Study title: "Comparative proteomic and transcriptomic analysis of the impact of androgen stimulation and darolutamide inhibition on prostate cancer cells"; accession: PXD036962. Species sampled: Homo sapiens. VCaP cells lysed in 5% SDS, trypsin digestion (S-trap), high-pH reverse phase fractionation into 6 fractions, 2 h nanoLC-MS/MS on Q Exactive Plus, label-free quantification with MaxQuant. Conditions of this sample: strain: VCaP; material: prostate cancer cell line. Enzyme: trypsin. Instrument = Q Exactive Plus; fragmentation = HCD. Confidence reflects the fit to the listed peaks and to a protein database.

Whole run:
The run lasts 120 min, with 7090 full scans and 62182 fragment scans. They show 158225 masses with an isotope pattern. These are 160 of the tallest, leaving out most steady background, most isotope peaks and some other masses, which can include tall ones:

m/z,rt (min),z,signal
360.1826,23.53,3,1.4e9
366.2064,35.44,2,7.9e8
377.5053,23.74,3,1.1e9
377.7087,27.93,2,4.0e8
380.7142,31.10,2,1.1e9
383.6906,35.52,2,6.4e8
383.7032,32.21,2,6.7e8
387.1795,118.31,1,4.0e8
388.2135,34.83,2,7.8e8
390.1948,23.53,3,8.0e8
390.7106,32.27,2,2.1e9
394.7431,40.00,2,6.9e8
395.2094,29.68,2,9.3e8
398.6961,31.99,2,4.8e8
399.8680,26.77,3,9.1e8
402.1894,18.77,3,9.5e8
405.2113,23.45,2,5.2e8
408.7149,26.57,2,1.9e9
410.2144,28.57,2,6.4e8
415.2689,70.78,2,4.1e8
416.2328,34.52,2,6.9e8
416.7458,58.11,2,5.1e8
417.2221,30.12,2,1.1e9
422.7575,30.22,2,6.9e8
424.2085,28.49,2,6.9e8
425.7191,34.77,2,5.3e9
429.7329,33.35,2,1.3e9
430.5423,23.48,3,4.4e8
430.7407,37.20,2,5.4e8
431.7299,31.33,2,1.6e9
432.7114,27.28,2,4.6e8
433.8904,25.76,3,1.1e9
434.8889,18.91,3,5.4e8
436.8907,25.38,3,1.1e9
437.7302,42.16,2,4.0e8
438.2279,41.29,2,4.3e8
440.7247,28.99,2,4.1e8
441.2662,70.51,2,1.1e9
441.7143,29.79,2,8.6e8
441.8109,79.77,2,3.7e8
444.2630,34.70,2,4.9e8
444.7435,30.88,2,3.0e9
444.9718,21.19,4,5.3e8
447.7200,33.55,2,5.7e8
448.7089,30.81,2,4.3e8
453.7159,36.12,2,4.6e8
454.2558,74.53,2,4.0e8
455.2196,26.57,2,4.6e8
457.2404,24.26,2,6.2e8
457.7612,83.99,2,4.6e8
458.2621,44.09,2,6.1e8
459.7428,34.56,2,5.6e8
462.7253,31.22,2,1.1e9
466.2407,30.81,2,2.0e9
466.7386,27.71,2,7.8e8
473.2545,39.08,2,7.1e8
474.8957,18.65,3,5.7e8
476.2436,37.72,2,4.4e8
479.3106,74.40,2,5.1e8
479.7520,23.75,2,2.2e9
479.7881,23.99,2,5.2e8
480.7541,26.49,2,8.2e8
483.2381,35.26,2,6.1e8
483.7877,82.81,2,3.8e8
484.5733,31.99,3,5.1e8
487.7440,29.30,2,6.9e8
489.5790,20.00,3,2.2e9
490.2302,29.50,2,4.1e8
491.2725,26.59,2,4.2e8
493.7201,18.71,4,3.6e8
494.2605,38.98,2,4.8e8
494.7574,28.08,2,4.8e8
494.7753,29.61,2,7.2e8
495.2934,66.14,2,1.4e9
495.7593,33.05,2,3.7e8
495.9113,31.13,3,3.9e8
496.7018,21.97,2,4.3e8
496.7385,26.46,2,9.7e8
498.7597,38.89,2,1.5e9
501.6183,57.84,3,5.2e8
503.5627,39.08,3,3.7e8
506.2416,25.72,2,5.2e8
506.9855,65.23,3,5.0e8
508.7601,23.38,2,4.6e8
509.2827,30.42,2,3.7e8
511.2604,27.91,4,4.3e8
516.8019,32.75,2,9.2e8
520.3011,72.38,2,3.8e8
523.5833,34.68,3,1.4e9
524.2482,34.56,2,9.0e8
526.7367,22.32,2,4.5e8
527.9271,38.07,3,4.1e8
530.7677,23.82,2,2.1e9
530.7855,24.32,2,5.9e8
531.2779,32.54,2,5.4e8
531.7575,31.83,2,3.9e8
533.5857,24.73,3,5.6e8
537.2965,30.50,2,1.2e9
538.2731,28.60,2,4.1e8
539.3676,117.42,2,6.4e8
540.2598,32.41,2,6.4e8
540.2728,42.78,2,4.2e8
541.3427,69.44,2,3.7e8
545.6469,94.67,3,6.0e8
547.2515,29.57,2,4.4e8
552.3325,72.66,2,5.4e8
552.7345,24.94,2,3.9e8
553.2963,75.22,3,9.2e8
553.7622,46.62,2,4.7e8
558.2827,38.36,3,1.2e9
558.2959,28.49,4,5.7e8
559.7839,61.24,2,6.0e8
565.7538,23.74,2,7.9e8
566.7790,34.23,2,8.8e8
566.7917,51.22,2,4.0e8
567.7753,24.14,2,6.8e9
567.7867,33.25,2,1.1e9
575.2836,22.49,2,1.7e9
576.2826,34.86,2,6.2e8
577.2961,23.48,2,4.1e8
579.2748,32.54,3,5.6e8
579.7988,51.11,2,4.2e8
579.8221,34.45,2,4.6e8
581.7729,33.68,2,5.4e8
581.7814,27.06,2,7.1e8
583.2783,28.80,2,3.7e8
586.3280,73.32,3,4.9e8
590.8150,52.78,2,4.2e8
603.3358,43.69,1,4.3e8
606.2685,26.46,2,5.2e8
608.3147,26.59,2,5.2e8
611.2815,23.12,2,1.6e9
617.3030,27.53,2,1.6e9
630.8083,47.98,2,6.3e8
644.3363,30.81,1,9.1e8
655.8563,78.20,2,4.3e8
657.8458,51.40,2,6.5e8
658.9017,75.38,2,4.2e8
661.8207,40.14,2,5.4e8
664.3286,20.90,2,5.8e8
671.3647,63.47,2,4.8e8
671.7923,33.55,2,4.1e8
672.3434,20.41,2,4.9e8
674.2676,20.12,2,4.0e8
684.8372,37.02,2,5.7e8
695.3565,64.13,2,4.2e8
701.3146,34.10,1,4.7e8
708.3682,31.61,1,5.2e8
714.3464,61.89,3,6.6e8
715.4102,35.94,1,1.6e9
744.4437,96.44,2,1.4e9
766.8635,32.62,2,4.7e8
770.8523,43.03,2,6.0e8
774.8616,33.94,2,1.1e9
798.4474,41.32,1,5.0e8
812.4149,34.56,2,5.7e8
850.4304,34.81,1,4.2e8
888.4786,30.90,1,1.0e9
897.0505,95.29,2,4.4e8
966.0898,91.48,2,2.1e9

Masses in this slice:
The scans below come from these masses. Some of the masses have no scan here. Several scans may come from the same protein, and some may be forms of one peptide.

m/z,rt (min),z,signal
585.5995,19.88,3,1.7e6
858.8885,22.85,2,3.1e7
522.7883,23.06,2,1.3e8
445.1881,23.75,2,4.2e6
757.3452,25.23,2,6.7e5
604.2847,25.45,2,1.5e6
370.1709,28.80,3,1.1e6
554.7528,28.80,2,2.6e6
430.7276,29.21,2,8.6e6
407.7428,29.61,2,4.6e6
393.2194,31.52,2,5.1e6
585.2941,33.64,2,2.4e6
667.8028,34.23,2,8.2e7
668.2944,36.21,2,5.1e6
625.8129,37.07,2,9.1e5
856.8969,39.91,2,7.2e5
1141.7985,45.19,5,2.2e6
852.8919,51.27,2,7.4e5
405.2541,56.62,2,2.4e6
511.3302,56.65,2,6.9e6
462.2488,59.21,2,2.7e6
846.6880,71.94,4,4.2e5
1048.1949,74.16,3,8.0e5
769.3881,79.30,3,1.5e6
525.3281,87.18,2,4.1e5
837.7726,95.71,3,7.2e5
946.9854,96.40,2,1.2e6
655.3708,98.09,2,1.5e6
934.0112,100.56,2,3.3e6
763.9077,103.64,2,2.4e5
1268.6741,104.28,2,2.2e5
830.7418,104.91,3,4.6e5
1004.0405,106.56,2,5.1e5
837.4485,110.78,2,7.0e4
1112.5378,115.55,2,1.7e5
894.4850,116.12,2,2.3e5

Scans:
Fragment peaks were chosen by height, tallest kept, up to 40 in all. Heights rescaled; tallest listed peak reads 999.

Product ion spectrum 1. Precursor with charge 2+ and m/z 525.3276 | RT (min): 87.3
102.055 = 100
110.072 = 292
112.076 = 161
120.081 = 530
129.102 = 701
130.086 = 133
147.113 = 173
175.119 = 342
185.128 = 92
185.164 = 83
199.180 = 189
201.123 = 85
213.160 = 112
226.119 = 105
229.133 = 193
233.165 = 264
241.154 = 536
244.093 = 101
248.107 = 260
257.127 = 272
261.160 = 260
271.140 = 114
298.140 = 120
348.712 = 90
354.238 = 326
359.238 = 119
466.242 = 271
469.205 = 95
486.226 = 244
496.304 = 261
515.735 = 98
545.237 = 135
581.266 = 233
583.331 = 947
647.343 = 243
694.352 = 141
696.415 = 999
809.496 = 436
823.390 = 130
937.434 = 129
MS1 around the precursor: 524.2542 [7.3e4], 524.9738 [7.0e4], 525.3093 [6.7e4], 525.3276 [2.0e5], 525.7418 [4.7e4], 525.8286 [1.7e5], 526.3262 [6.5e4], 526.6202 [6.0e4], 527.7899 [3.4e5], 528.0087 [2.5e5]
Proposed sequence: (+27.99)-VLLLSHLAR (80%) / something unlisted (20%)
Source protein: Translocation protein SEC63 homolog (SEC63, Q9UGP8), if the peptide is right
Assigned peaks: imm(H) 110.072; y1 175.119; LA internal 185.128; LS internal 201.123; a2 213.160; b2 241.154; y6^2 348.712; b3 354.238; y3 359.238; y5 583.331; y6 696.415; y7 809.496

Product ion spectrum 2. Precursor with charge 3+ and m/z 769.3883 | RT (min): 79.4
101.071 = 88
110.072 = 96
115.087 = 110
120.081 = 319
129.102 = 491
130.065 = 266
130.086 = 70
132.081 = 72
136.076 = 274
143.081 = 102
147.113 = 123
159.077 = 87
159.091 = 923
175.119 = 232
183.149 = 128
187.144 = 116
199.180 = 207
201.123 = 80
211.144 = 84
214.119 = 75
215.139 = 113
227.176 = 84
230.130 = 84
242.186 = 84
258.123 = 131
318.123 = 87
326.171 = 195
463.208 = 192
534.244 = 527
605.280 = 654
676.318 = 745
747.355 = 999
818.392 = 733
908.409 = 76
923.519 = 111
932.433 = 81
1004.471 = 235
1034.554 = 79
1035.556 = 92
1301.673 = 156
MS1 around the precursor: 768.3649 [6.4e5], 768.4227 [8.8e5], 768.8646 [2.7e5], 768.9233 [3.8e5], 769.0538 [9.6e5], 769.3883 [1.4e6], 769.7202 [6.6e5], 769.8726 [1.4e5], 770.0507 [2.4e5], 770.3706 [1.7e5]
Proposed sequence: IKLENPLDYGSAWAAAAAQC(+57.02)R picked at isotope +1 (98%)
Source protein: Androgen receptor (AR, P10275)
Assigned peaks: imm(Q) 101.071; AA-CO internal 115.087; imm(Y) 136.076; AA internal 143.081; SA internal 159.077; imm(W) 159.091; y1 175.119; PL-CO internal 183.149; PL internal 211.144; AAA internal 214.119; AW-CO internal 230.130; b2 242.186; AW internal 258.123; y2-NH3 318.123; PLD internal 326.171; y3 463.208; y4 534.244; y5 605.280; y6 676.318; y7 747.355; y8 818.392; b8 923.519; y9 1004.471; b12 1301.673

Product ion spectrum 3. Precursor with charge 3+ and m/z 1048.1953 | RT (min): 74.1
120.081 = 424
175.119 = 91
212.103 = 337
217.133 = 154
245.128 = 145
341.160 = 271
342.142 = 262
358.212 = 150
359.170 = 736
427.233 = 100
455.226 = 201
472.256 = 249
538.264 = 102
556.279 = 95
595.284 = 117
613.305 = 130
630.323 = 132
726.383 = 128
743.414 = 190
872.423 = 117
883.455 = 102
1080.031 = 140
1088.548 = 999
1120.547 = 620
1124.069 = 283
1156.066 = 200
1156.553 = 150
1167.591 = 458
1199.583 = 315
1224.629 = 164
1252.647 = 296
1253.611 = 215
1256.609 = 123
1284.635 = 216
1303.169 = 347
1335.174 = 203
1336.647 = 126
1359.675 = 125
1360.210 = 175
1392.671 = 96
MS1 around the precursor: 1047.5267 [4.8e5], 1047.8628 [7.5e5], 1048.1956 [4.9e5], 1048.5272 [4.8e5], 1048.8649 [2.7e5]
Proposed sequence: NPFLTGLSAPSPTNPFGAGEPGRPTLNQM(+15.99)R picked at isotope +2 (90%)
Source protein: Epsin-3 (EPN3, Q9H201)
Assigned peaks: imm(F) 120.081; y1 175.119; b2 212.103; PF-CO internal 217.133; PF internal 245.128; b3-H2O 341.160; b3-NH3 342.142; PFL internal 358.212; b3 359.170; b4-NH3 455.226; b4 472.256; b5-NH3 556.279; b6 630.323; b7-NH3 726.383; b7 743.414; y21-CH4SO^2 1088.548; y21^2 1120.547; y22-CH4SO^2 1124.069; y22^2 1156.066; y23^2 1199.583; y25^2 1284.635

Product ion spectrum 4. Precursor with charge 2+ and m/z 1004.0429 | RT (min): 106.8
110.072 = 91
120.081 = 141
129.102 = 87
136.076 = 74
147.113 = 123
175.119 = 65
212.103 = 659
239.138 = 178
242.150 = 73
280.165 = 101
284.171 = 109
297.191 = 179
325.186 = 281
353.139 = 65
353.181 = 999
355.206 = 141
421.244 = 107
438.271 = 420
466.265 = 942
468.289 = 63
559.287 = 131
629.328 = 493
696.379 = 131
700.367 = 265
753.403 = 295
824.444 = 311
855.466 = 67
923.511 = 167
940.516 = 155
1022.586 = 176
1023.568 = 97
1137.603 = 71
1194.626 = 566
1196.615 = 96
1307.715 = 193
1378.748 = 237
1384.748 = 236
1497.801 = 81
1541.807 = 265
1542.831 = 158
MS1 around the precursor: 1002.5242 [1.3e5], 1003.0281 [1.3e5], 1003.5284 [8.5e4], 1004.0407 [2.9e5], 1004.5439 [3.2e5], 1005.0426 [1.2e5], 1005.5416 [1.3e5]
Proposed sequence: (+27.99)-IPNIYAIGDVVAGPMLAHK (90%)
Source protein: Dihydrolipoyl dehydrogenase, mitochondrial (DLD, P09622)
Assigned peaks: imm(H) 110.072; y1-H2O 129.102; imm(Y) 136.076; y1 147.113; PN internal 212.103; b2 239.138; AIG internal 242.150; y2 284.171; a3 325.186; b3 353.181; y3 355.206; a4 438.271; b4 466.265; y4 468.289; PNIYA internal 559.287; b5 629.328; y6 696.379; b6 700.367; y7 753.403; y8 824.444; y9 923.511; y10 1022.586; y11 1137.603; y12 1194.626; y13 1307.715; y14 1378.748; y15 1541.807

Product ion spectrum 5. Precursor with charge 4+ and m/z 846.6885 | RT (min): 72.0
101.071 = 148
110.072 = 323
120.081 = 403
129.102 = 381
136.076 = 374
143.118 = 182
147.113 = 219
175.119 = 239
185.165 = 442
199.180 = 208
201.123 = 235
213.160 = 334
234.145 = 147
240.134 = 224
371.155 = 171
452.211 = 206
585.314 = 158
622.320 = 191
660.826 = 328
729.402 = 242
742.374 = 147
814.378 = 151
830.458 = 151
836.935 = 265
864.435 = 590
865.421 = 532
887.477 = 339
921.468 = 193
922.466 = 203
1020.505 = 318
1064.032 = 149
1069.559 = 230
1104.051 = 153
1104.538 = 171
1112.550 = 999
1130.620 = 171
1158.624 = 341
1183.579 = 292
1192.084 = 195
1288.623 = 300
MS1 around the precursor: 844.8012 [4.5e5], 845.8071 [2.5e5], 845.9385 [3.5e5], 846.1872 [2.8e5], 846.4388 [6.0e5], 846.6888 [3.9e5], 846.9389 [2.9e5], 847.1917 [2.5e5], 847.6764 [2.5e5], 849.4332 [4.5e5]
Proposed sequence: TRNPFLTGLSAPSPTNPFGAGEPGRPTLNQMR picked at isotope +2 (90%)
Source protein: Epsin-3 (EPN3, Q9H201)
Assigned peaks: imm(Q) 101.071; imm(F) 120.081; y1 175.119; LS internal 201.123; y10^2 585.314; b6 729.402; y14^2 742.374; b7 830.458; y16^2 864.435; b8 887.477; y17^2 921.468; y19^2 1020.505; y20^2 1064.032; y21-NH3^2 1104.051; y21^2 1112.550; b11 1158.624

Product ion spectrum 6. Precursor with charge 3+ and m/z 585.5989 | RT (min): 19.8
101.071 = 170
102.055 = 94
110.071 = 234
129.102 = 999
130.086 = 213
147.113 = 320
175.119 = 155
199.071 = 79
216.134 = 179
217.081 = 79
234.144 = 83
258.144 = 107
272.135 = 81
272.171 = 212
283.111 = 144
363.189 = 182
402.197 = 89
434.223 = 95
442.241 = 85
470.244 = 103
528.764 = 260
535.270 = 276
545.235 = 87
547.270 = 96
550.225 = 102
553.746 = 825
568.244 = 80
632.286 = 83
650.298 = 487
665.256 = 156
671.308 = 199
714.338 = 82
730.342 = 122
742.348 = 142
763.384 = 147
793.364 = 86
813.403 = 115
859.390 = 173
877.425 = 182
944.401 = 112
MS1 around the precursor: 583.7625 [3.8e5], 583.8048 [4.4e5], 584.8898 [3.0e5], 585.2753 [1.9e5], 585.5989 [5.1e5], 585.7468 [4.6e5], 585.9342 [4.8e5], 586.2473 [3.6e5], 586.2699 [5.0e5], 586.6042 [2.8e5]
Proposed sequence: SKGESNQM(+15.99)NLDTASEK (99%)
Source protein: E3 ubiquitin-protein ligase RING2 (RNF2, Q99496)
Assigned peaks: imm(Q) 101.071; imm(E) 102.055; y1-H2O 129.102; y1-NH3 130.086; y1 147.113; b2 216.134; y2-H2O 258.144; y3 363.189; b4 402.197; y4 434.223; y5 535.270; y10-NH3^2 568.244; y6-H2O 632.286; y6 650.298; y7 763.384; y8 877.425

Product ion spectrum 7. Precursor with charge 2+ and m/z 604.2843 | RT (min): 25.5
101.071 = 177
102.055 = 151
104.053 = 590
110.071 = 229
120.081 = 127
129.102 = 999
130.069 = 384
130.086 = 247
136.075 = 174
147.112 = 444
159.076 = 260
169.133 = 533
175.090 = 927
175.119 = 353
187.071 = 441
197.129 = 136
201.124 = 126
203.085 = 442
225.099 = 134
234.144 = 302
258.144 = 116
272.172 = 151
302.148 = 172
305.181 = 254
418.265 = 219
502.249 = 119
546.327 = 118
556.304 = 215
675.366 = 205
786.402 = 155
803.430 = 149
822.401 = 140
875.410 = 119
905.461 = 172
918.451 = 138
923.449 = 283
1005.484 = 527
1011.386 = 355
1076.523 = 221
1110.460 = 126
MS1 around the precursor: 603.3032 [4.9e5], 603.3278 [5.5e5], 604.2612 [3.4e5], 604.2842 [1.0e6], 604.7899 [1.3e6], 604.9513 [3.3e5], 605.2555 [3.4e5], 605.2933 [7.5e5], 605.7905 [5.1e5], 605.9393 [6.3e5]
Proposed sequence: MASDQEQLASK (99%)
Source protein: Trinucleotide repeat-containing gene 18 protein (TNRC18, O15417)
Assigned peaks: imm(Q) 101.071; imm(E) 102.055; imm(M) 104.053; y1-H2O 129.102; y1-NH3 130.086; y1 147.112; AS internal 159.076; a2 175.090; b2 203.085; y2 234.144; y3 305.181; y4 418.265; y5 546.327; y6 675.366; y7-NH3 786.402; y7 803.430; y8 918.451; y9 1005.484; y10 1076.523

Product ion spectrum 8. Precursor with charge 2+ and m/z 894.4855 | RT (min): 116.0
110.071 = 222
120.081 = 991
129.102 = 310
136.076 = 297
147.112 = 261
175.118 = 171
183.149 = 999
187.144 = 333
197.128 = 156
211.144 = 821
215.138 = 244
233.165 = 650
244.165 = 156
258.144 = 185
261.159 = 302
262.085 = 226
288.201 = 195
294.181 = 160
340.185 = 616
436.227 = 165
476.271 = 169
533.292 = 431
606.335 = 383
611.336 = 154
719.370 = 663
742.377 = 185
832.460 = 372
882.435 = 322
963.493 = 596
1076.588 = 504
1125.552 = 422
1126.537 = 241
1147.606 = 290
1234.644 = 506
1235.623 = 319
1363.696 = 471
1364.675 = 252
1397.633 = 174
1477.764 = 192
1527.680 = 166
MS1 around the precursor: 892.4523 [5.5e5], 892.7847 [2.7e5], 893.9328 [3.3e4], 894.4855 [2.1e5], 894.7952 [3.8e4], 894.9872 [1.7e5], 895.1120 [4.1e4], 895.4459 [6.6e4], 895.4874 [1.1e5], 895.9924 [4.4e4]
Proposed sequence: ITPLESALMIWGSIEK (99%)
Source protein: Telomeric repeat-binding factor 1 (TERF1, P54274)
Assigned peaks: y1-H2O 129.102; y1 147.112; a2 187.144; b2-H2O 197.128; b2 215.138; y2-H2O 258.144; b3-H2O 294.181; PLE internal 340.185; y4 476.271; y5 533.292; PLESAL internal 611.336; y6 719.370; y7 832.460; y8 963.493; y9 1076.588; y10 1147.606; y11 1234.644; y12 1363.696

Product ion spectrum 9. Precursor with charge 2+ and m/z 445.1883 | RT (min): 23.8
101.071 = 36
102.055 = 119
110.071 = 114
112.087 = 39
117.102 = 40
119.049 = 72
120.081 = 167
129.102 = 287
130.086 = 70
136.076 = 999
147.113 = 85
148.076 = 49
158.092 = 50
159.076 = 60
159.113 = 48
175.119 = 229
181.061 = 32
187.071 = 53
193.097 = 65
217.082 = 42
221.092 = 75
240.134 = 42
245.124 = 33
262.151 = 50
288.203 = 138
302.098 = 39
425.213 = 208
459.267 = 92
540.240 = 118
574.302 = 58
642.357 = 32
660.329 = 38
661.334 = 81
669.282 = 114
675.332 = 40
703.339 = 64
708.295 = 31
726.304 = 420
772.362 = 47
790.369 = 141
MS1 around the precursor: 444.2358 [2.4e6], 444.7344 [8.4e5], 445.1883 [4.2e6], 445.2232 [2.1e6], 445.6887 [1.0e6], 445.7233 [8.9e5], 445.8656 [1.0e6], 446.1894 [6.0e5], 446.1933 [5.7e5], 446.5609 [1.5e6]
Proposed sequence: YGEDYSR (99%)
Source protein: Epsin-3 (EPN3, Q9H201)
Assigned peaks: imm(E) 102.055; imm(R-NH3) 112.087; imm(Y) 136.076; y1-NH3 158.092; GE-CO internal 159.076; y1 175.119; GE internal 187.071; a2 193.097; b2 221.092; y2-NH3 245.124; y2 262.151; GED internal 302.098; y3 425.213; y4 540.240; y5 669.282; y6-H2O 708.295; y6 726.304

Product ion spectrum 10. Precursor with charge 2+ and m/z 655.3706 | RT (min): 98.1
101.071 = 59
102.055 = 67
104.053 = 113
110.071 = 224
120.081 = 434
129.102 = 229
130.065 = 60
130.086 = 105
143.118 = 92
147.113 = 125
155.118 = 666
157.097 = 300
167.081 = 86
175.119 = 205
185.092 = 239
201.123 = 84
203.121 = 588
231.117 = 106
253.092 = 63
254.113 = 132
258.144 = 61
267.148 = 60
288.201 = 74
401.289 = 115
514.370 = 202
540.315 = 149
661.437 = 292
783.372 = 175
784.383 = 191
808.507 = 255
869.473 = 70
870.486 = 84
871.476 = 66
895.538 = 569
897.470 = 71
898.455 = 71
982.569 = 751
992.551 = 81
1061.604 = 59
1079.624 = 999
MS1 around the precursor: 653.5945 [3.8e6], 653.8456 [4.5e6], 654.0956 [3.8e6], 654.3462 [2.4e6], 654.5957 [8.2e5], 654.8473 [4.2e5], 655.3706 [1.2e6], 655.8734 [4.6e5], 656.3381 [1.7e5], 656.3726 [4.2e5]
Proposed sequence: VMPSSFFLLLR (99%)
Source protein: TIP41-like protein (TIPRL, O75663)
Assigned peaks: imm(M) 104.053; imm(F) 120.081; PS-CO internal 157.097; PS-H2O internal 167.081; y1 175.119; PS internal 185.092; a2 203.121; b2 231.117; y2 288.201; y3 401.289; y4 514.370; y9^2 540.315; y5 661.437; y6 808.507; y7 895.538; y8 982.569; y9-H2O 1061.604; y9 1079.624

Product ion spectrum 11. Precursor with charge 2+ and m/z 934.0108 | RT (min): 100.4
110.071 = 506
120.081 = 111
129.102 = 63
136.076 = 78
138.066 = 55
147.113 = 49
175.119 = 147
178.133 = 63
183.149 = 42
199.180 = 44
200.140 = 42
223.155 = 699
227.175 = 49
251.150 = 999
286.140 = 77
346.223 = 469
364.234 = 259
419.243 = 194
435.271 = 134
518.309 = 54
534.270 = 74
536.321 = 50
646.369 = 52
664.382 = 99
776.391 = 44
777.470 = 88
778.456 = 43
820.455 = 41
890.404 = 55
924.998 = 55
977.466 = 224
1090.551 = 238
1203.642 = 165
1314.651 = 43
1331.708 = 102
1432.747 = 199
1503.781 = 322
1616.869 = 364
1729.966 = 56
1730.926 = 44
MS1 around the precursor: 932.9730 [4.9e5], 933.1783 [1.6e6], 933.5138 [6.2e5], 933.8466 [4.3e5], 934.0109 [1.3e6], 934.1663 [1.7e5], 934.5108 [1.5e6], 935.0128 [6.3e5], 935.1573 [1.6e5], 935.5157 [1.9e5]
Proposed sequence: HLIATQLLSNLEDIMR (99%)
Source protein: Adhesion G protein-coupled receptor E5 (ADGRE5, P48960)
Assigned peaks: imm(H) 110.071; y1 175.119; LI-CO internal 199.180; a2 223.155; LI internal 227.175; b2 251.150; b3-H2O 346.223; b3 364.234; y3 419.243; b4 435.271; b5-H2O 518.309; y4 534.270; b5 536.321; b6-H2O 646.369; b6 664.382; y6 776.391; b7 777.470; precursor-H2O^2 924.998; y8 977.466; y9 1090.551; y10 1203.642; y11 1331.708; y12 1432.747; y13 1503.781; y14 1616.869; y15 1729.966

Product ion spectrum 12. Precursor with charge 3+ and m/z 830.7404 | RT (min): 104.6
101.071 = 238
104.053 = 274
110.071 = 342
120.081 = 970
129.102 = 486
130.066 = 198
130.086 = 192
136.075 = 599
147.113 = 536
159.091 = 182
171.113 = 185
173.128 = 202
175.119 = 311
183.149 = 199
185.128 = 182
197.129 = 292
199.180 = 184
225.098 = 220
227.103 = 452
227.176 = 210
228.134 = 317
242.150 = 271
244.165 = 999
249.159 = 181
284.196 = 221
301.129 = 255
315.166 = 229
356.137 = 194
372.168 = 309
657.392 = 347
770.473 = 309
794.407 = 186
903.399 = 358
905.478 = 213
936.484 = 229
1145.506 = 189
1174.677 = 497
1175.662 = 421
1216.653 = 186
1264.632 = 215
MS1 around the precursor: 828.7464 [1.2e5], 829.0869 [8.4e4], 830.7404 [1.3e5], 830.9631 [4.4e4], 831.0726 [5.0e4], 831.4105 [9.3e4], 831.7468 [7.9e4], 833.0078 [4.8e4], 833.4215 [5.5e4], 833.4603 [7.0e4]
Proposed sequence: SHMVSVDFPEMM(+15.99)AEIISVQVPK (55%) / SHMVSVDFPEM(+15.99)MAEIISVQVPK (30%)
Positional isomers that this scan does not fully resolve.
Source protein: Androgen receptor (AR, P10275)
Assigned peaks (best match): imm(Q) 101.071; imm(M) 104.053; imm(H) 110.071; imm(F) 120.081; y1-H2O 129.102; y1-NH3 130.086; y1 147.113; b2 225.098; y2 244.165; SVQ internal 315.166; b3 356.137; y6 657.392; y7 770.473; y14^2 794.407; b8 903.399

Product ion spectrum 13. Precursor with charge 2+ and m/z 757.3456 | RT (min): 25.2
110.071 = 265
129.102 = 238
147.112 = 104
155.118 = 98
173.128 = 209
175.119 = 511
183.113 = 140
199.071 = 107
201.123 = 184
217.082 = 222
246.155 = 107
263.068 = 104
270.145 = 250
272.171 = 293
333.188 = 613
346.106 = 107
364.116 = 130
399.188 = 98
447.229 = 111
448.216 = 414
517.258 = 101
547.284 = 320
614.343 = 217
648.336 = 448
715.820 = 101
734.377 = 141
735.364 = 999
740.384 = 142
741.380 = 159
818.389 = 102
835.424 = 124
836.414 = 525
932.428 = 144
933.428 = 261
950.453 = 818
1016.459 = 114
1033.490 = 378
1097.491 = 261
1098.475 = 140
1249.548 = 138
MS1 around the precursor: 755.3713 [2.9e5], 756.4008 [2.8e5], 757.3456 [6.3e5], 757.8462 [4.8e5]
Proposed sequence: LSSEM(+15.99)NTSTVN(+0.98)SAR (99%)
Source protein: Lamin-B1 (LMNB1, P20700)
Assigned peaks: a2 173.128; y1 175.119; b2-H2O 183.113; SE-H2O internal 199.071; b2 201.123; SE internal 217.082; y2 246.155; b3-H2O 270.145; y3 333.188; SEM(+15.99)-H2O internal 346.106; SEM(+15.99) internal 364.116; b4-H2O 399.188; y4 448.216; y5 547.284; y6 648.336; y7 735.364; y8 836.414; y9-NH3 933.428; y9 950.453; y10-CH4SO 1033.490; y10 1097.491

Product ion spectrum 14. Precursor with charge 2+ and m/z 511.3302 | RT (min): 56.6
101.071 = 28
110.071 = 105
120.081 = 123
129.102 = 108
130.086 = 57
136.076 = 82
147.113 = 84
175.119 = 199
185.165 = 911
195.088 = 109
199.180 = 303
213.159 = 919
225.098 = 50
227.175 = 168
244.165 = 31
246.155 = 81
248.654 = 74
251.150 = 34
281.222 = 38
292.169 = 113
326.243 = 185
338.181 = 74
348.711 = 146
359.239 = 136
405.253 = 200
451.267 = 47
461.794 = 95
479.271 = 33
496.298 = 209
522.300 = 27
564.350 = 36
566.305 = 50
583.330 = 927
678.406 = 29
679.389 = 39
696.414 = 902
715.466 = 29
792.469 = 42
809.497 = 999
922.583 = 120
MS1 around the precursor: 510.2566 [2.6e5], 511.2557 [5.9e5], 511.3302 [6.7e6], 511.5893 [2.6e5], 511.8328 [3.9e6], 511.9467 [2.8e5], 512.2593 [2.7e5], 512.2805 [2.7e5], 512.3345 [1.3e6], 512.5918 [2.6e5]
Proposed sequence: VLLLSHLAR (99%)
Source protein: Translocation protein SEC63 homolog (SEC63, Q9UGP8)
Assigned peaks: imm(H) 110.071; y1 175.119; a2 185.165; LL-CO internal 199.180; b2 213.159; SH internal 225.098; LL internal 227.175; y2 246.155; y4^2 248.654; HL internal 251.150; y5^2 292.169; b3 326.243; LSH internal 338.181; y6^2 348.711; y3 359.239; y7^2 405.253; LLSH internal 451.267; y8^2 461.794; y4-NH3 479.271; y4 496.298; y5-NH3 566.305; y5 583.330; y6-H2O 678.406; y6-NH3 679.389; y6 696.414; y7-NH3 792.469; y7 809.497; y8 922.583

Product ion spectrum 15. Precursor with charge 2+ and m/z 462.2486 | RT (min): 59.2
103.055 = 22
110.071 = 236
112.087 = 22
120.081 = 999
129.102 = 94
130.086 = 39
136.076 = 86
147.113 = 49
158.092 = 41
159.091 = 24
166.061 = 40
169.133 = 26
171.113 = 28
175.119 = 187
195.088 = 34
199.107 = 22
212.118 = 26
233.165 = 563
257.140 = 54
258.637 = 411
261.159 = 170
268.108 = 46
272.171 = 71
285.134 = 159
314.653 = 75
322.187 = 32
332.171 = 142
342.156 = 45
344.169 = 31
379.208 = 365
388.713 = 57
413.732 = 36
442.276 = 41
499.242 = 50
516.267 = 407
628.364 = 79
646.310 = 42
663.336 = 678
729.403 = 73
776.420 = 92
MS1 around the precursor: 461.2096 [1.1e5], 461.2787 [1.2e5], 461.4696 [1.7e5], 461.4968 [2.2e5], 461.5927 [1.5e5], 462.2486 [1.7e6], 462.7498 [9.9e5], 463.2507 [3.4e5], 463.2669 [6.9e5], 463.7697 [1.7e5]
Proposed sequence: FLFHGFR (99%)
Source protein: Serine/threonine-protein kinase A-Raf (ARAF, P10398)
Assigned peaks: imm(H) 110.071; imm(R-NH3) 112.087; imm(F) 120.081; y1-NH3 158.092; y1 175.119; HG internal 195.088; a2 233.165; FH-CO internal 257.140; y4^2 258.637; b2 261.159; FH internal 285.134; y2 322.187; y5^2 332.171; FHG internal 342.156; y3 379.208; y6^2 388.713; y4-NH3 499.242; y4 516.267; y5-NH3 646.310; y5 663.336; y6 776.420

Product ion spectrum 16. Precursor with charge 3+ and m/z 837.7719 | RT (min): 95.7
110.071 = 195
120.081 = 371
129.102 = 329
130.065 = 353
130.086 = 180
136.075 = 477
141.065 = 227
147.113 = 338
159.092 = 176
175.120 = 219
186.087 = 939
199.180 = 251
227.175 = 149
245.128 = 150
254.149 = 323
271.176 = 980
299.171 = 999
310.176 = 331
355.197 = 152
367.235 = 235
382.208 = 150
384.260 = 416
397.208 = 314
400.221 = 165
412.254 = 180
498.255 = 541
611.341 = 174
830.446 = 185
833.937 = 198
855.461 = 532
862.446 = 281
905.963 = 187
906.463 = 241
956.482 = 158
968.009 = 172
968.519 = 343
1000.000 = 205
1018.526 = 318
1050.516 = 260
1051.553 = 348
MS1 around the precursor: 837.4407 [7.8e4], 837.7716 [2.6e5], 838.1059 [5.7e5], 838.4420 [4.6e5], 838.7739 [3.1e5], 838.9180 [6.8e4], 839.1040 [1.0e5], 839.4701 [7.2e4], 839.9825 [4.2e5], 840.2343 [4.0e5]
Proposed sequence: GGALLTSTSGPGFHLM(+15.99)LPFITSYK (99%)
Source protein: Erlin-2 (ERLIN2, O94905)
Assigned peaks: imm(H) 110.071; imm(F) 120.081; y1-H2O 129.102; y1-NH3 130.086; imm(Y) 136.075; y1 147.113; b3 186.087; LL-CO internal 199.180; LL internal 227.175; PF internal 245.128; a4 271.176; b4 299.171; y2 310.176; a5 384.260; y3 397.208; b5 412.254; y4 498.255; y5 611.341; y15-CH4SO^2 830.446; y14^2 833.937; y7 855.461; y15^2 862.446; y16^2 905.963; y16^2 13C 906.463; y17^2 956.482; y18-CH4SO^2 968.009; y18^2 1000.000; y19-CH4SO^2 1018.526; y19^2 1050.516

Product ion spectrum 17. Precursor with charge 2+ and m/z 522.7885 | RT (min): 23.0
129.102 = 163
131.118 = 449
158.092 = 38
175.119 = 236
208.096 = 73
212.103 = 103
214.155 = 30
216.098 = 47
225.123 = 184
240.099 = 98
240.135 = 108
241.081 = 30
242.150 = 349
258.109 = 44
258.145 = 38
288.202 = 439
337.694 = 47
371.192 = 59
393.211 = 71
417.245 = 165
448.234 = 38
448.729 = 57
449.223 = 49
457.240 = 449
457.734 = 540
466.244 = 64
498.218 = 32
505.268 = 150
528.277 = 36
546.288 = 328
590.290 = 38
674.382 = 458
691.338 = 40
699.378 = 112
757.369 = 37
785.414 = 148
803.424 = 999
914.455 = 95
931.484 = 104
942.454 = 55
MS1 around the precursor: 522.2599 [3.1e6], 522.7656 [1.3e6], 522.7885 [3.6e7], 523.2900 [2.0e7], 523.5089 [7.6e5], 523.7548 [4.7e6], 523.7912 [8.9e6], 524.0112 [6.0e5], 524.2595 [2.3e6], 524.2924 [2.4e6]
Proposed sequence: LQEKEELR (99%)
Source protein: Lamin-B1 (LMNB1, P20700) (or a close relative)
Assigned peaks: y1-NH3 158.092; y1 175.119; a2 214.155; b2-NH3 225.123; QE-H2O internal 240.099; EK-H2O internal 240.135; b2 242.150; QE internal 258.109; EK internal 258.145; y2 288.202; y5^2 337.694; b3 371.192; y6-H2O^2 393.211; y3 417.245; y7-H2O^2 457.240; y7-NH3^2 457.734; y7^2 466.244; y4-H2O 528.277; y4 546.288; y5 674.382; b6 757.369; y6-H2O 785.414; y6 803.424; y7-NH3 914.455; y7 931.484

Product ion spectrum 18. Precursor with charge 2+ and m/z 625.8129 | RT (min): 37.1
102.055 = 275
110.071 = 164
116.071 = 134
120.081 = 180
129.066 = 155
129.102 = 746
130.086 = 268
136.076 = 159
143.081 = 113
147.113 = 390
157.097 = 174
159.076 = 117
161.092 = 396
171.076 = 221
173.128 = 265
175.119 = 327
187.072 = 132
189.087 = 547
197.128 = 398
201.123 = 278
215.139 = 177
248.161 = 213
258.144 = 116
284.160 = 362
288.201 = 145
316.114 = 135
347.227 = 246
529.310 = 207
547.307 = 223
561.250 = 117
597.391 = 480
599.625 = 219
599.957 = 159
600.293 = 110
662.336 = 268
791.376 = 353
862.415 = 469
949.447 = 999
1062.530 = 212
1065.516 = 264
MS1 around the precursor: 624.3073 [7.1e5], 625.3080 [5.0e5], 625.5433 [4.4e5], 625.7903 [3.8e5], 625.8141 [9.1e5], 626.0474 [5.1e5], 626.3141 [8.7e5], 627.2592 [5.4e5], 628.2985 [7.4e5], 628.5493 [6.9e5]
Proposed sequence: TSLSAEDAEVTK (99%)
Source protein: Chromodomain-helicase-DNA-binding protein 7 (CHD7, Q9P2D1)
Assigned peaks: imm(E) 102.055; y1-H2O 129.102; y1-NH3 130.086; y1 147.113; SA internal 159.076; a2 161.092; b2-H2O 171.076; SL-CO internal 173.128; DA internal 187.072; b2 189.087; SL internal 201.123; y2 248.161; b3-H2O 284.160; AED internal 316.114; y3 347.227; y5 547.307; y6 662.336; y7 791.376; y8 862.415; y9 949.447; y10 1062.530

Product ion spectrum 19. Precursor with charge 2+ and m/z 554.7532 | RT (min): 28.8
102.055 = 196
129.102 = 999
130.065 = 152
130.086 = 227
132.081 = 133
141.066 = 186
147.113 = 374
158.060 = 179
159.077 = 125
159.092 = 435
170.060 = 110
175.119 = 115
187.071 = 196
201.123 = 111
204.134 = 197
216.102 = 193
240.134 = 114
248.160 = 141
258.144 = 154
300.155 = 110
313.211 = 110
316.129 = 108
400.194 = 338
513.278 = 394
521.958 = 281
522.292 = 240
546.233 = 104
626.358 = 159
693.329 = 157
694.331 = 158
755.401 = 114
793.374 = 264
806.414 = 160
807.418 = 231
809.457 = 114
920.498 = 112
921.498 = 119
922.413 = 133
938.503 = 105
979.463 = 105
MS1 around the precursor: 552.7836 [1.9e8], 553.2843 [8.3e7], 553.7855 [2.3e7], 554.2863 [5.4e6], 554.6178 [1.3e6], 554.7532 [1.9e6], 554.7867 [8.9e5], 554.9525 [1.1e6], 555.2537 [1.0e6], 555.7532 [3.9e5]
Proposed sequence: WEMEKEEK (90%)
Source protein: GRIP1-associated protein 1 (GRIPAP1, Q4V328)
Assigned peaks: imm(E) 102.055; y1-H2O 129.102; y1-NH3 130.086; y1 147.113; imm(W) 159.092; y2-H2O 258.144; b2 316.129; precursor-NH3^2 546.233; y6 793.374; y7 922.413

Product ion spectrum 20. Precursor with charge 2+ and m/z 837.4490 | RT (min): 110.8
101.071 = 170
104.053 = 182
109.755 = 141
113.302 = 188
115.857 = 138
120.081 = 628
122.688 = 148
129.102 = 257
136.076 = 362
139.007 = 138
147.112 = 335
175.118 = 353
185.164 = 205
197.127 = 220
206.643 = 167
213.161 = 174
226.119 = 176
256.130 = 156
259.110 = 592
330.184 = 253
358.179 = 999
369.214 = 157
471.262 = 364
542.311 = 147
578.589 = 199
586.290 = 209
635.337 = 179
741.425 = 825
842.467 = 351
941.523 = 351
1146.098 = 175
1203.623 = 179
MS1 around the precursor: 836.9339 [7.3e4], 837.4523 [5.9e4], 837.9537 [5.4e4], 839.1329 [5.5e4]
Proposed sequence: (+27.99)-VMVLDFVTPTPLGTR (90%)
Source protein: Thioredoxin reductase 1, cytoplasmic (TXNRD1, Q16881)
Assigned peaks: imm(M) 104.053; imm(F) 120.081; y1 175.118; VL-CO internal 185.164; VL internal 213.161; b2 259.110; a3 330.184; b3 358.179; TPLG internal 369.214; b4 471.262; b5 586.290; y7 741.425; y8 842.467; y9 941.523; y11 1203.623

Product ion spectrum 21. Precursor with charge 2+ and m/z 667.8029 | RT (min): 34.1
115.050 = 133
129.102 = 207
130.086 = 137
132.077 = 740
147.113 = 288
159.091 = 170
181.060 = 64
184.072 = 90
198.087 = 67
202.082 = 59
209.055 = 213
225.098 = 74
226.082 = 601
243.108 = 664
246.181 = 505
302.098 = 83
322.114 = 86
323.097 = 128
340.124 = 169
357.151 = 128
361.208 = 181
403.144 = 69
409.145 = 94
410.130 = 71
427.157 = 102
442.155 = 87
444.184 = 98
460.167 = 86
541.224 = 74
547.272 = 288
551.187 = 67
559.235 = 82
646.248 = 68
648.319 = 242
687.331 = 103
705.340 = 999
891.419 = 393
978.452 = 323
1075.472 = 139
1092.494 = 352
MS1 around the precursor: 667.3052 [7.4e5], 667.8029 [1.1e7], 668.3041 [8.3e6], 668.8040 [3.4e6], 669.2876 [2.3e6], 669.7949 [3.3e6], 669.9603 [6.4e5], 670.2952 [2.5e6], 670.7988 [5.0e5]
Proposed sequence: NQNSWGTGEDVK (99%)
Source protein: Lamin-B1 (LMNB1, P20700)
Assigned peaks: y1-H2O 129.102; y1-NH3 130.086; y1 147.113; imm(W) 159.091; NS-H2O internal 184.072; NS internal 202.082; b2-H2O 225.098; b2-NH3 226.082; b2 243.108; y2 246.181; GED internal 302.098; b3-NH3 340.124; b3 357.151; y3 361.208; TGED internal 403.144; b4-NH3 427.157; b4 444.184; y5 547.272; y6 648.319; y7-H2O 687.331; y7 705.340; y8 891.419; y9 978.452; y10-NH3 1075.472; y10 1092.494

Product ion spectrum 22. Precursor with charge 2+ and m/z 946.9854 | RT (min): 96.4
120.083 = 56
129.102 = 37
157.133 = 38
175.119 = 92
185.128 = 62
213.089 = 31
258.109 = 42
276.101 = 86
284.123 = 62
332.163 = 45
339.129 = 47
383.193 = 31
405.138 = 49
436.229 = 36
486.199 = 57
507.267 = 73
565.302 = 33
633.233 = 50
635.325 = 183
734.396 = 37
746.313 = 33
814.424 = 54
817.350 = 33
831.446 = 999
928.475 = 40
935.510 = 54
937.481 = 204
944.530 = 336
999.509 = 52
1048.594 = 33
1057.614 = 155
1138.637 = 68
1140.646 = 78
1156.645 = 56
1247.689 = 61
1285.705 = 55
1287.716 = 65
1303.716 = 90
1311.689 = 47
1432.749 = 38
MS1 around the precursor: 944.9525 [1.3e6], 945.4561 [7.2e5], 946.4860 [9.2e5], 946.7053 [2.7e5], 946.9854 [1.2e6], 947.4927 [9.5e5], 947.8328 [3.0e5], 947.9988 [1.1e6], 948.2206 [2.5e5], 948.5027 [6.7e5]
Proposed sequence: KTTPTPSTNSVLSTSTNR picked at isotope +1 (30%) / something unlisted (70%)
Assigned peaks: y1 175.119; b8 814.424; b9 928.475; precursor-H2O^2 937.481

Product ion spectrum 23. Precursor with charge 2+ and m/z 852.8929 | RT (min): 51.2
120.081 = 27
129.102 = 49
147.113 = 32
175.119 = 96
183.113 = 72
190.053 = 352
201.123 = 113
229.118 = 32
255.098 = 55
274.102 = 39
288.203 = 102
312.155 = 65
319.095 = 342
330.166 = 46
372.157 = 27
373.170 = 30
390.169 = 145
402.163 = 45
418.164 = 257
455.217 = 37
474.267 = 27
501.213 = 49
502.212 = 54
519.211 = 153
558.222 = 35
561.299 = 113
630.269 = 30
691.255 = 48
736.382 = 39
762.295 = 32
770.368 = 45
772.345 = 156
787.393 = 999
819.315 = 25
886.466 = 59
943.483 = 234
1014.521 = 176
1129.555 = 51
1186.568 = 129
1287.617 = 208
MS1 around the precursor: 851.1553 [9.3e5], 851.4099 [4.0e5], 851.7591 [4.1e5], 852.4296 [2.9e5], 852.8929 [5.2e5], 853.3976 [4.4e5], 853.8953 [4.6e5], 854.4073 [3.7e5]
Proposed sequence: (+42.01)-M(+15.99)EVTGDAGVPESGEIR (99%)
Source protein: DNA fragmentation factor subunit alpha (DFFA, O00273)
Assigned peaks: y1 175.119; VT-H2O internal 183.113; b1 190.053; VT internal 201.123; EV internal 229.118; b2-CH4SO 255.098; TGD internal 274.102; y2 288.203; EVT-H2O internal 312.155; b2 319.095; EVT internal 330.166; VTGD internal 373.170; a3 390.169; b3 418.164; y4 474.267; b4 519.211; b5-H2O 558.222; y5 561.299; b6 691.255; b7 762.295; y7-NH3 770.368; y7 787.393; b8 819.315; y8 886.466; y9 943.483; y10 1014.521; y11 1129.555; y12 1186.568; y13 1287.617

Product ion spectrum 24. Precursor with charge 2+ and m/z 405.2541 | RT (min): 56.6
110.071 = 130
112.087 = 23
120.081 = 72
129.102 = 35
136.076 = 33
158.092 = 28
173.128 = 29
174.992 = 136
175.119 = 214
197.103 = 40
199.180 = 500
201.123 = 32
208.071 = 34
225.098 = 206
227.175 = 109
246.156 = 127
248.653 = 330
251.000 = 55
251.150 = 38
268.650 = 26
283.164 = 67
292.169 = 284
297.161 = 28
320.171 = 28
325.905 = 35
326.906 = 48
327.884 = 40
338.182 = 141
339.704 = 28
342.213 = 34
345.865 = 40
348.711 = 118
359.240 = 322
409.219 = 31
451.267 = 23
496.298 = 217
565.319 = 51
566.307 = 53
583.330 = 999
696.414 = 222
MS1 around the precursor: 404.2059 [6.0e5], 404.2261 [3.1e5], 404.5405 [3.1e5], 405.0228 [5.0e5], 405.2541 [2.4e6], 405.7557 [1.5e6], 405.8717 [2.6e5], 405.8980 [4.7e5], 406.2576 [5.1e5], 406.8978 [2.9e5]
Against scan 14, this peptide measures about 212.15 Da lighter. The two peak together, so the shorter may have broken off the longer in the ion source. The peaks in common include scan 14's y2, y3, y4, y4^2, y5, y5^2, y6 and y6^2.
Proposed sequence: LLSHLAR (99%)
Source protein: Translocation protein SEC63 homolog (SEC63, Q9UGP8)
Assigned peaks: imm(H) 110.071; imm(R-NH3) 112.087; y1-NH3 158.092; LS-CO internal 173.128; y1 175.119; SH-CO internal 197.103; a2 199.180; LS internal 201.123; SH internal 225.098; b2 227.175; y2 246.156; y4^2 248.653; HL internal 251.150; y5-H2O^2 283.164; y5^2 292.169; LSH-H2O internal 320.171; LSH internal 338.182; y6-H2O^2 339.704; y3-NH3 342.213; y6^2 348.711; y3 359.240; SHLA internal 409.219; b4 451.267; y4 496.298; y5-H2O 565.319; y5-NH3 566.307; y5 583.330; y6 696.414

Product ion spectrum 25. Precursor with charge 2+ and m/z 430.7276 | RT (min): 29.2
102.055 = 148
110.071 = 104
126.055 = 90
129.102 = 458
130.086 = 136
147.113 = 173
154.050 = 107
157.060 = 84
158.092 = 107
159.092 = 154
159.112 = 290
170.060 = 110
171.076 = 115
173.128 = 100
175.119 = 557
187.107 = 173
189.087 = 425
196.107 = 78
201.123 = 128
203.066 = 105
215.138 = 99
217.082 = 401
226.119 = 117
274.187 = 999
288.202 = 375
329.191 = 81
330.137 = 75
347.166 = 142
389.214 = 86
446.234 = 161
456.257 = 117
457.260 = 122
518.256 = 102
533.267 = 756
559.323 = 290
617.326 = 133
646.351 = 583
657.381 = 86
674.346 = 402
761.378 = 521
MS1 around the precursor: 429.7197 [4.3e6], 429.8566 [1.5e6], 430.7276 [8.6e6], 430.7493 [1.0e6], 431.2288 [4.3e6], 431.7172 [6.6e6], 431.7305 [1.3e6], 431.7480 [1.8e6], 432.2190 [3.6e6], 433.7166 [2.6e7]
Proposed sequence: VSDAVDVR (99%)
Source protein: DNA topoisomerase 3-alpha (TOP3A, Q13472)
Assigned peaks: y1-NH3 158.092; a2 159.112; y1 175.119; b2 187.107; y2 274.187; y3 389.214; y5 559.323; y6 674.346; y7 761.378

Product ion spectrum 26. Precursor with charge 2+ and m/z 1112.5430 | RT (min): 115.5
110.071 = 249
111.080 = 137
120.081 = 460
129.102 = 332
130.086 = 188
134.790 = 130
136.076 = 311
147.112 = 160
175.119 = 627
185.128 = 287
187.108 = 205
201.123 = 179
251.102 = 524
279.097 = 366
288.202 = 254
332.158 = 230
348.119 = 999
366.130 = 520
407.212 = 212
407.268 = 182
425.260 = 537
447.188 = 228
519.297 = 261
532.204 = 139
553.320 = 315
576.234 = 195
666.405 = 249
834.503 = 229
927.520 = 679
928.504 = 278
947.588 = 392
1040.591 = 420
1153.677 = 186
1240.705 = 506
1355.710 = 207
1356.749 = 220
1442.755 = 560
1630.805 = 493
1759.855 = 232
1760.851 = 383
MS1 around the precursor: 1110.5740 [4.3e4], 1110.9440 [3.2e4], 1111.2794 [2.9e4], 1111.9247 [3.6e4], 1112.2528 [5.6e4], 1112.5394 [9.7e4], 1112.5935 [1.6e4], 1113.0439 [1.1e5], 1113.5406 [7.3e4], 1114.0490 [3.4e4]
Proposed sequence: DYSVEGMSDSLLNFLQHLR (99%)
Source protein: General transcription factor IIH subunit 4 (GTF2H4, Q92759)
Assigned peaks: imm(H) 110.071; imm(F) 120.081; imm(Y) 136.076; y1 175.119; SV internal 187.108; SL internal 201.123; a2 251.102; b2 279.097; y2 288.202; b3-H2O 348.119; b3 366.130; y3 425.260; b4-H2O 447.188; y4 553.320; b5-H2O 576.234; y5 666.405; y7 927.520; y8 1040.591; y9 1153.677; y10 1240.705; y12 1442.755; y14 1630.805; y15 1759.855; y15 13C 1760.851

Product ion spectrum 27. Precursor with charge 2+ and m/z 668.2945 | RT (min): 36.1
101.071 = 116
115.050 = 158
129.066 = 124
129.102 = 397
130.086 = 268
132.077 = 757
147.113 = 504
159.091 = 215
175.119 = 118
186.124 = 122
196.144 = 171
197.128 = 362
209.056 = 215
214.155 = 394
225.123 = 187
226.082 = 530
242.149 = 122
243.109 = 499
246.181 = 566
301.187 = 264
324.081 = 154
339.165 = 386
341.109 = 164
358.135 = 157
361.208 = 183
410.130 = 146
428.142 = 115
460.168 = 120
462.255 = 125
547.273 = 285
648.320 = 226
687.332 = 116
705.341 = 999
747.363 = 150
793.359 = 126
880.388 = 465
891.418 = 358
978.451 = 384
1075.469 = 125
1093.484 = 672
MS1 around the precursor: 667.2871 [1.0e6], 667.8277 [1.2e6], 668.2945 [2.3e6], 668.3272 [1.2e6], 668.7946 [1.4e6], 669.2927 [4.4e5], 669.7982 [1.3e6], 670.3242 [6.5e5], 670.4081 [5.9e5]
Relative to scan 21, the neutral mass is about 0.98 Da heavier. Shared peaks include that scan's y1, y2, y3, y5, y6, y7, y8 and y9. Moved by the same mass: that scan's b3 to 358.135, y10 to 1093.484.
Proposed sequence: NQN(+0.98)SWGTGEDVK (99%)
Source protein: Lamin-B1 (LMNB1, P20700)
Assigned peaks: imm(Q) 101.071; y1-H2O 129.102; y1-NH3 130.086; y1 147.113; imm(W) 159.091; b2-NH3 226.082; b2 243.109; y2 246.181; b3-NH3 341.109; b3 358.135; y3 361.208; b4-NH3 428.142; y5 547.273; y6 648.320; y7-H2O 687.332; y7 705.341; y8 891.418; y9 978.451; y10-H2O 1075.469; y10 1093.484

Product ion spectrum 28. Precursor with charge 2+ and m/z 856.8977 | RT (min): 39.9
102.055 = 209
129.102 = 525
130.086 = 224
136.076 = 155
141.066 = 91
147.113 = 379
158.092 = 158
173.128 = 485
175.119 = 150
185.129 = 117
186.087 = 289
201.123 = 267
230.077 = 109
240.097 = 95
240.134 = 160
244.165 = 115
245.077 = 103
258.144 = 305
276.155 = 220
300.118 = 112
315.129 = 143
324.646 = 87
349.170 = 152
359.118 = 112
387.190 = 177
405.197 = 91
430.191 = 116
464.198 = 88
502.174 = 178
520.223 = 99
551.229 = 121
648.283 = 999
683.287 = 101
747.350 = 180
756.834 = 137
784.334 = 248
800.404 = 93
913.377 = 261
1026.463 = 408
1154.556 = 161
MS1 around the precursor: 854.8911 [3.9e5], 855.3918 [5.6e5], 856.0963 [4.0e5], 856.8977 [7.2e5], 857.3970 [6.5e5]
Proposed sequence: SLNDEKLETYDEEK (99%)
Source protein: Serine protease FAM111B (FAM111B, Q6SJ93)
Assigned peaks: imm(E) 102.055; y1-H2O 129.102; y1-NH3 130.086; imm(Y) 136.076; y1 147.113; a2 173.128; b2 201.123; ND internal 230.077; DE internal 245.077; y2-H2O 258.144; y2 276.155; NDE internal 359.118; y3-H2O 387.190; y3 405.197; b4 430.191; y4 520.223; y5 683.287; y12^2 756.834; y6 784.334; y7 913.377; y8 1026.463; y9 1154.556

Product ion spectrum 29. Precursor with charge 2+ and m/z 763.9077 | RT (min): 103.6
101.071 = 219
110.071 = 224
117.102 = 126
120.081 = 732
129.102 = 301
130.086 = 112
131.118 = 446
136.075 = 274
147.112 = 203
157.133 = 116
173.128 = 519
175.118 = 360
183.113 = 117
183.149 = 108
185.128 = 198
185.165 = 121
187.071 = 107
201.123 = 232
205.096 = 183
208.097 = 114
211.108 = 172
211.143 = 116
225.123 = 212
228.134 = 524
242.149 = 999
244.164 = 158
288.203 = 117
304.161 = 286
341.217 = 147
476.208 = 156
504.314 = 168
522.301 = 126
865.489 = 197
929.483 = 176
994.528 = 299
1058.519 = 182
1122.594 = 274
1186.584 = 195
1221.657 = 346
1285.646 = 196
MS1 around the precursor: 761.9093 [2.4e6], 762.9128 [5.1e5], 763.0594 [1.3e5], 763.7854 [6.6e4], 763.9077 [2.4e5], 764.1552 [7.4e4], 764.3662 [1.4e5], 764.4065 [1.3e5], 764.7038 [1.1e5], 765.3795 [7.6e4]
Proposed sequence: LQVQEFM(+15.99)LSFLR (99%)
Source protein: 1-phosphatidylinositol 4,5-bisphosphate phosphodiesterase gamma-1 (PLCG1, P19174)
Assigned peaks: imm(Q) 101.071; imm(F) 120.081; y1 175.118; b2-NH3 225.123; b2 242.149; y2 288.203; b3 341.217; y4 522.301; y7-CH4SO 865.489; y7 929.483; y8-CH4SO 994.528; y8 1058.519; y9-CH4SO 1122.594; y9 1186.584; y10-CH4SO 1221.657; y10 1285.646

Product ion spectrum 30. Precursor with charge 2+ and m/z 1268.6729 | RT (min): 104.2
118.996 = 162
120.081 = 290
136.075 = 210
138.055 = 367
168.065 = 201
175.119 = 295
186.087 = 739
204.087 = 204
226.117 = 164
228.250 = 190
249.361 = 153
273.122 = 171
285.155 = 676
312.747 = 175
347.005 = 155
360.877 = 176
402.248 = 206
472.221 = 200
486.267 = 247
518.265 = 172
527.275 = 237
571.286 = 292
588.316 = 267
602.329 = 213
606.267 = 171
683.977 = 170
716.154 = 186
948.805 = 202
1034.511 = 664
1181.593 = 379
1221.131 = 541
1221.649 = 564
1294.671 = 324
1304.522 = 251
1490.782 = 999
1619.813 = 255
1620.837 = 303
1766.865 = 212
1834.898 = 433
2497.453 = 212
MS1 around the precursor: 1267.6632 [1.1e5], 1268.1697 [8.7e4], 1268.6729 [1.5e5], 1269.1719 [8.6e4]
Proposed sequence: GQVVGFISQEPVLFGTTIMENIR picked at isotope +1 (90%)
Source protein: Mitochondrial potassium channel ATP-binding subunit (ABCB8, Q9NUT2)
Assigned peaks: imm(F) 120.081; y1 175.119; b2 186.087; b3 285.155; y3 402.248; b6-NH3 571.286; b6 588.316; y9 1034.511; y10 1181.593; y11 1294.671; y13 1490.782

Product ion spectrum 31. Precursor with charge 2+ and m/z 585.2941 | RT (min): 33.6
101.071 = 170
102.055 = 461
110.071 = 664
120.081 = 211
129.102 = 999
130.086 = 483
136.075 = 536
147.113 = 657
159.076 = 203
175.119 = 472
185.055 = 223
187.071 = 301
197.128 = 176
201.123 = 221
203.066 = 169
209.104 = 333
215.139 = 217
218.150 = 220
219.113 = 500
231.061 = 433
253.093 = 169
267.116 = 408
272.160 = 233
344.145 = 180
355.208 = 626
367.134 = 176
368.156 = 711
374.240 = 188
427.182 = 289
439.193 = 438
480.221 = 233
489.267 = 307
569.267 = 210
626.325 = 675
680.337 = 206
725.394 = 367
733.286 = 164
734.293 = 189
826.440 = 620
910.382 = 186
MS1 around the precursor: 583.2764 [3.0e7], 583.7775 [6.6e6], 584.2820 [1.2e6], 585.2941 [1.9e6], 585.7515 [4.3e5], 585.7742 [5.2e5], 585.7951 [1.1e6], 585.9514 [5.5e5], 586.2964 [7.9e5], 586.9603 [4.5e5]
Proposed sequence: DDITVHDNIK (99%)
Source protein: Glycoprotein endo-alpha-1,2-mannosidase-like protein (MANEAL, Q5VSG8)
Assigned peaks: imm(H) 110.071; y1-H2O 129.102; y1-NH3 130.086; y1 147.113; a2 203.066; b2 231.061; b3 344.145; HDN internal 367.134; y3 374.240; b4-H2O 427.182; HDNI internal 480.221; y4 489.267; y5 626.325; y6 725.394; y7 826.440; b8 910.382

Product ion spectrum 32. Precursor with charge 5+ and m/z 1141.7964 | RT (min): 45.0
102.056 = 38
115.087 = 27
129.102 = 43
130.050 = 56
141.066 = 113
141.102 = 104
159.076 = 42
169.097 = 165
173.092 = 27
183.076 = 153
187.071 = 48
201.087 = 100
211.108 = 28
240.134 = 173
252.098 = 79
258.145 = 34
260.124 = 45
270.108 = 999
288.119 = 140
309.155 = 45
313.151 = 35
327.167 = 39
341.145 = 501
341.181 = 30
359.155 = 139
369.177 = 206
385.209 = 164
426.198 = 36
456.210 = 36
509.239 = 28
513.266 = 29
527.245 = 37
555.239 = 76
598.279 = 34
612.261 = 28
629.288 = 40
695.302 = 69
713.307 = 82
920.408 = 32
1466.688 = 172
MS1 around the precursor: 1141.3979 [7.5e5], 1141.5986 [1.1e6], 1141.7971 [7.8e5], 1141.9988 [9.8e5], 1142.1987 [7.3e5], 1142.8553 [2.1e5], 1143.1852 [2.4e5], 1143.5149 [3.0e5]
Proposed sequence: unknown

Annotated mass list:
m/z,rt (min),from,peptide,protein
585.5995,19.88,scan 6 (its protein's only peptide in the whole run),SKGESNQM(+15.99)NLDTASEK,RNF2 (rests on one peptide)
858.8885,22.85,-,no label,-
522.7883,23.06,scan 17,LQEKEELR,LMNB1 (or a close relative)
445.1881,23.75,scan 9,YGEDYSR,EPN3
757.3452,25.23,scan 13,LSSEM(+15.99)NTSTVN(+0.98)SAR,LMNB1
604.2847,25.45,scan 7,MASDQEQLASK,TNRC18
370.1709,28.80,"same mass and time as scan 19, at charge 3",WEMEKEEK,GRIPAP1
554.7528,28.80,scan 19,WEMEKEEK,GRIPAP1
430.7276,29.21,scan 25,VSDAVDVR,TOP3A
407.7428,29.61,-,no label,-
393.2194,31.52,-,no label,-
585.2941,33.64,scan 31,DDITVHDNIK,MANEAL
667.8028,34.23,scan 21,NQNSWGTGEDVK,LMNB1
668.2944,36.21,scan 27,NQN(+0.98)SWGTGEDVK,LMNB1
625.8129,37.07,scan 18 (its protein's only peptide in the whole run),TSLSAEDAEVTK,CHD7 (rests on one peptide)
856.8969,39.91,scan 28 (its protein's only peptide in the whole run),SLNDEKLETYDEEK,FAM111B (rests on one peptide)
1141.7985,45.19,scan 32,no label,-
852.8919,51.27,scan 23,(+42.01)-M(+15.99)EVTGDAGVPESGEIR,DFFA
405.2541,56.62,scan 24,LLSHLAR,SEC63
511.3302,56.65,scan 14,VLLLSHLAR,SEC63
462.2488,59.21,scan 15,FLFHGFR,ARAF
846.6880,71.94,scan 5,TRNPFLTGLSAPSPTNPFGAGEPGRPTLNQMR picked at isotope +2,EPN3
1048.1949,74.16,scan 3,NPFLTGLSAPSPTNPFGAGEPGRPTLNQM(+15.99)R picked at isotope +2,EPN3
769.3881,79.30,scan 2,IKLENPLDYGSAWAAAAAQC(+57.02)R picked at isotope +1,AR
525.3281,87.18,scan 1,(+27.99)-VLLLSHLAR (uncertain),"SEC63, if the peptide is right"
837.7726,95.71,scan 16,GGALLTSTSGPGFHLM(+15.99)LPFITSYK,ERLIN2
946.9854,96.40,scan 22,KTTPTPSTNSVLSTSTNR picked at isotope +1 (only a guess),-
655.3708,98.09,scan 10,VMPSSFFLLLR,TIPRL
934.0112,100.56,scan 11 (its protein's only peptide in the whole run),HLIATQLLSNLEDIMR,ADGRE5 (rests on one peptide)
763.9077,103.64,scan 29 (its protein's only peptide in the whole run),LQVQEFM(+15.99)LSFLR,PLCG1 (rests on one peptide)
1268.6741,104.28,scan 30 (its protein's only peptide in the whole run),GQVVGFISQEPVLFGTTIMENIR picked at isotope +1,ABCB8 (rests on one peptide)
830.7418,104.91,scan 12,SHMVSVDFPEMM(+15.99)AEIISVQVPK (site uncertain),AR
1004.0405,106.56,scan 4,(+27.99)-IPNIYAIGDVVAGPMLAHK,DLD
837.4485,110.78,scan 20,(+27.99)-VMVLDFVTPTPLGTR,TXNRD1
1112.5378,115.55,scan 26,DYSVEGMSDSLLNFLQHLR,GTF2H4
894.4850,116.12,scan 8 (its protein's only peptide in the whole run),ITPLESALMIWGSIEK,TERF1 (rests on one peptide)

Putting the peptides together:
- Scans 2 and 12: 2 peptides of Androgen receptor (AR, P10275). These scans cover residues 387-407 and 885-906 of its 920 residues.
- Scans 3, 5 and 9: 3 peptides of Epsin-3 (EPN3, Q9H201). These scans cover residues 172-178 and 522-553 of its 632 residues.
- Scans 13, 17, 21 and 27: 3 peptides of Lamin-B1 (LMNB1, P20700). These scans cover residues 30-37, 277-290 and 517-528 of its 586 residues. 1 of the peptides could also come from a close relative.
- Scans 14 and 24: 2 peptides of Translocation protein SEC63 homolog (SEC63, Q9UGP8). These scans cover residues 303-311 of its 760 residues. Scan 1 may belong here too.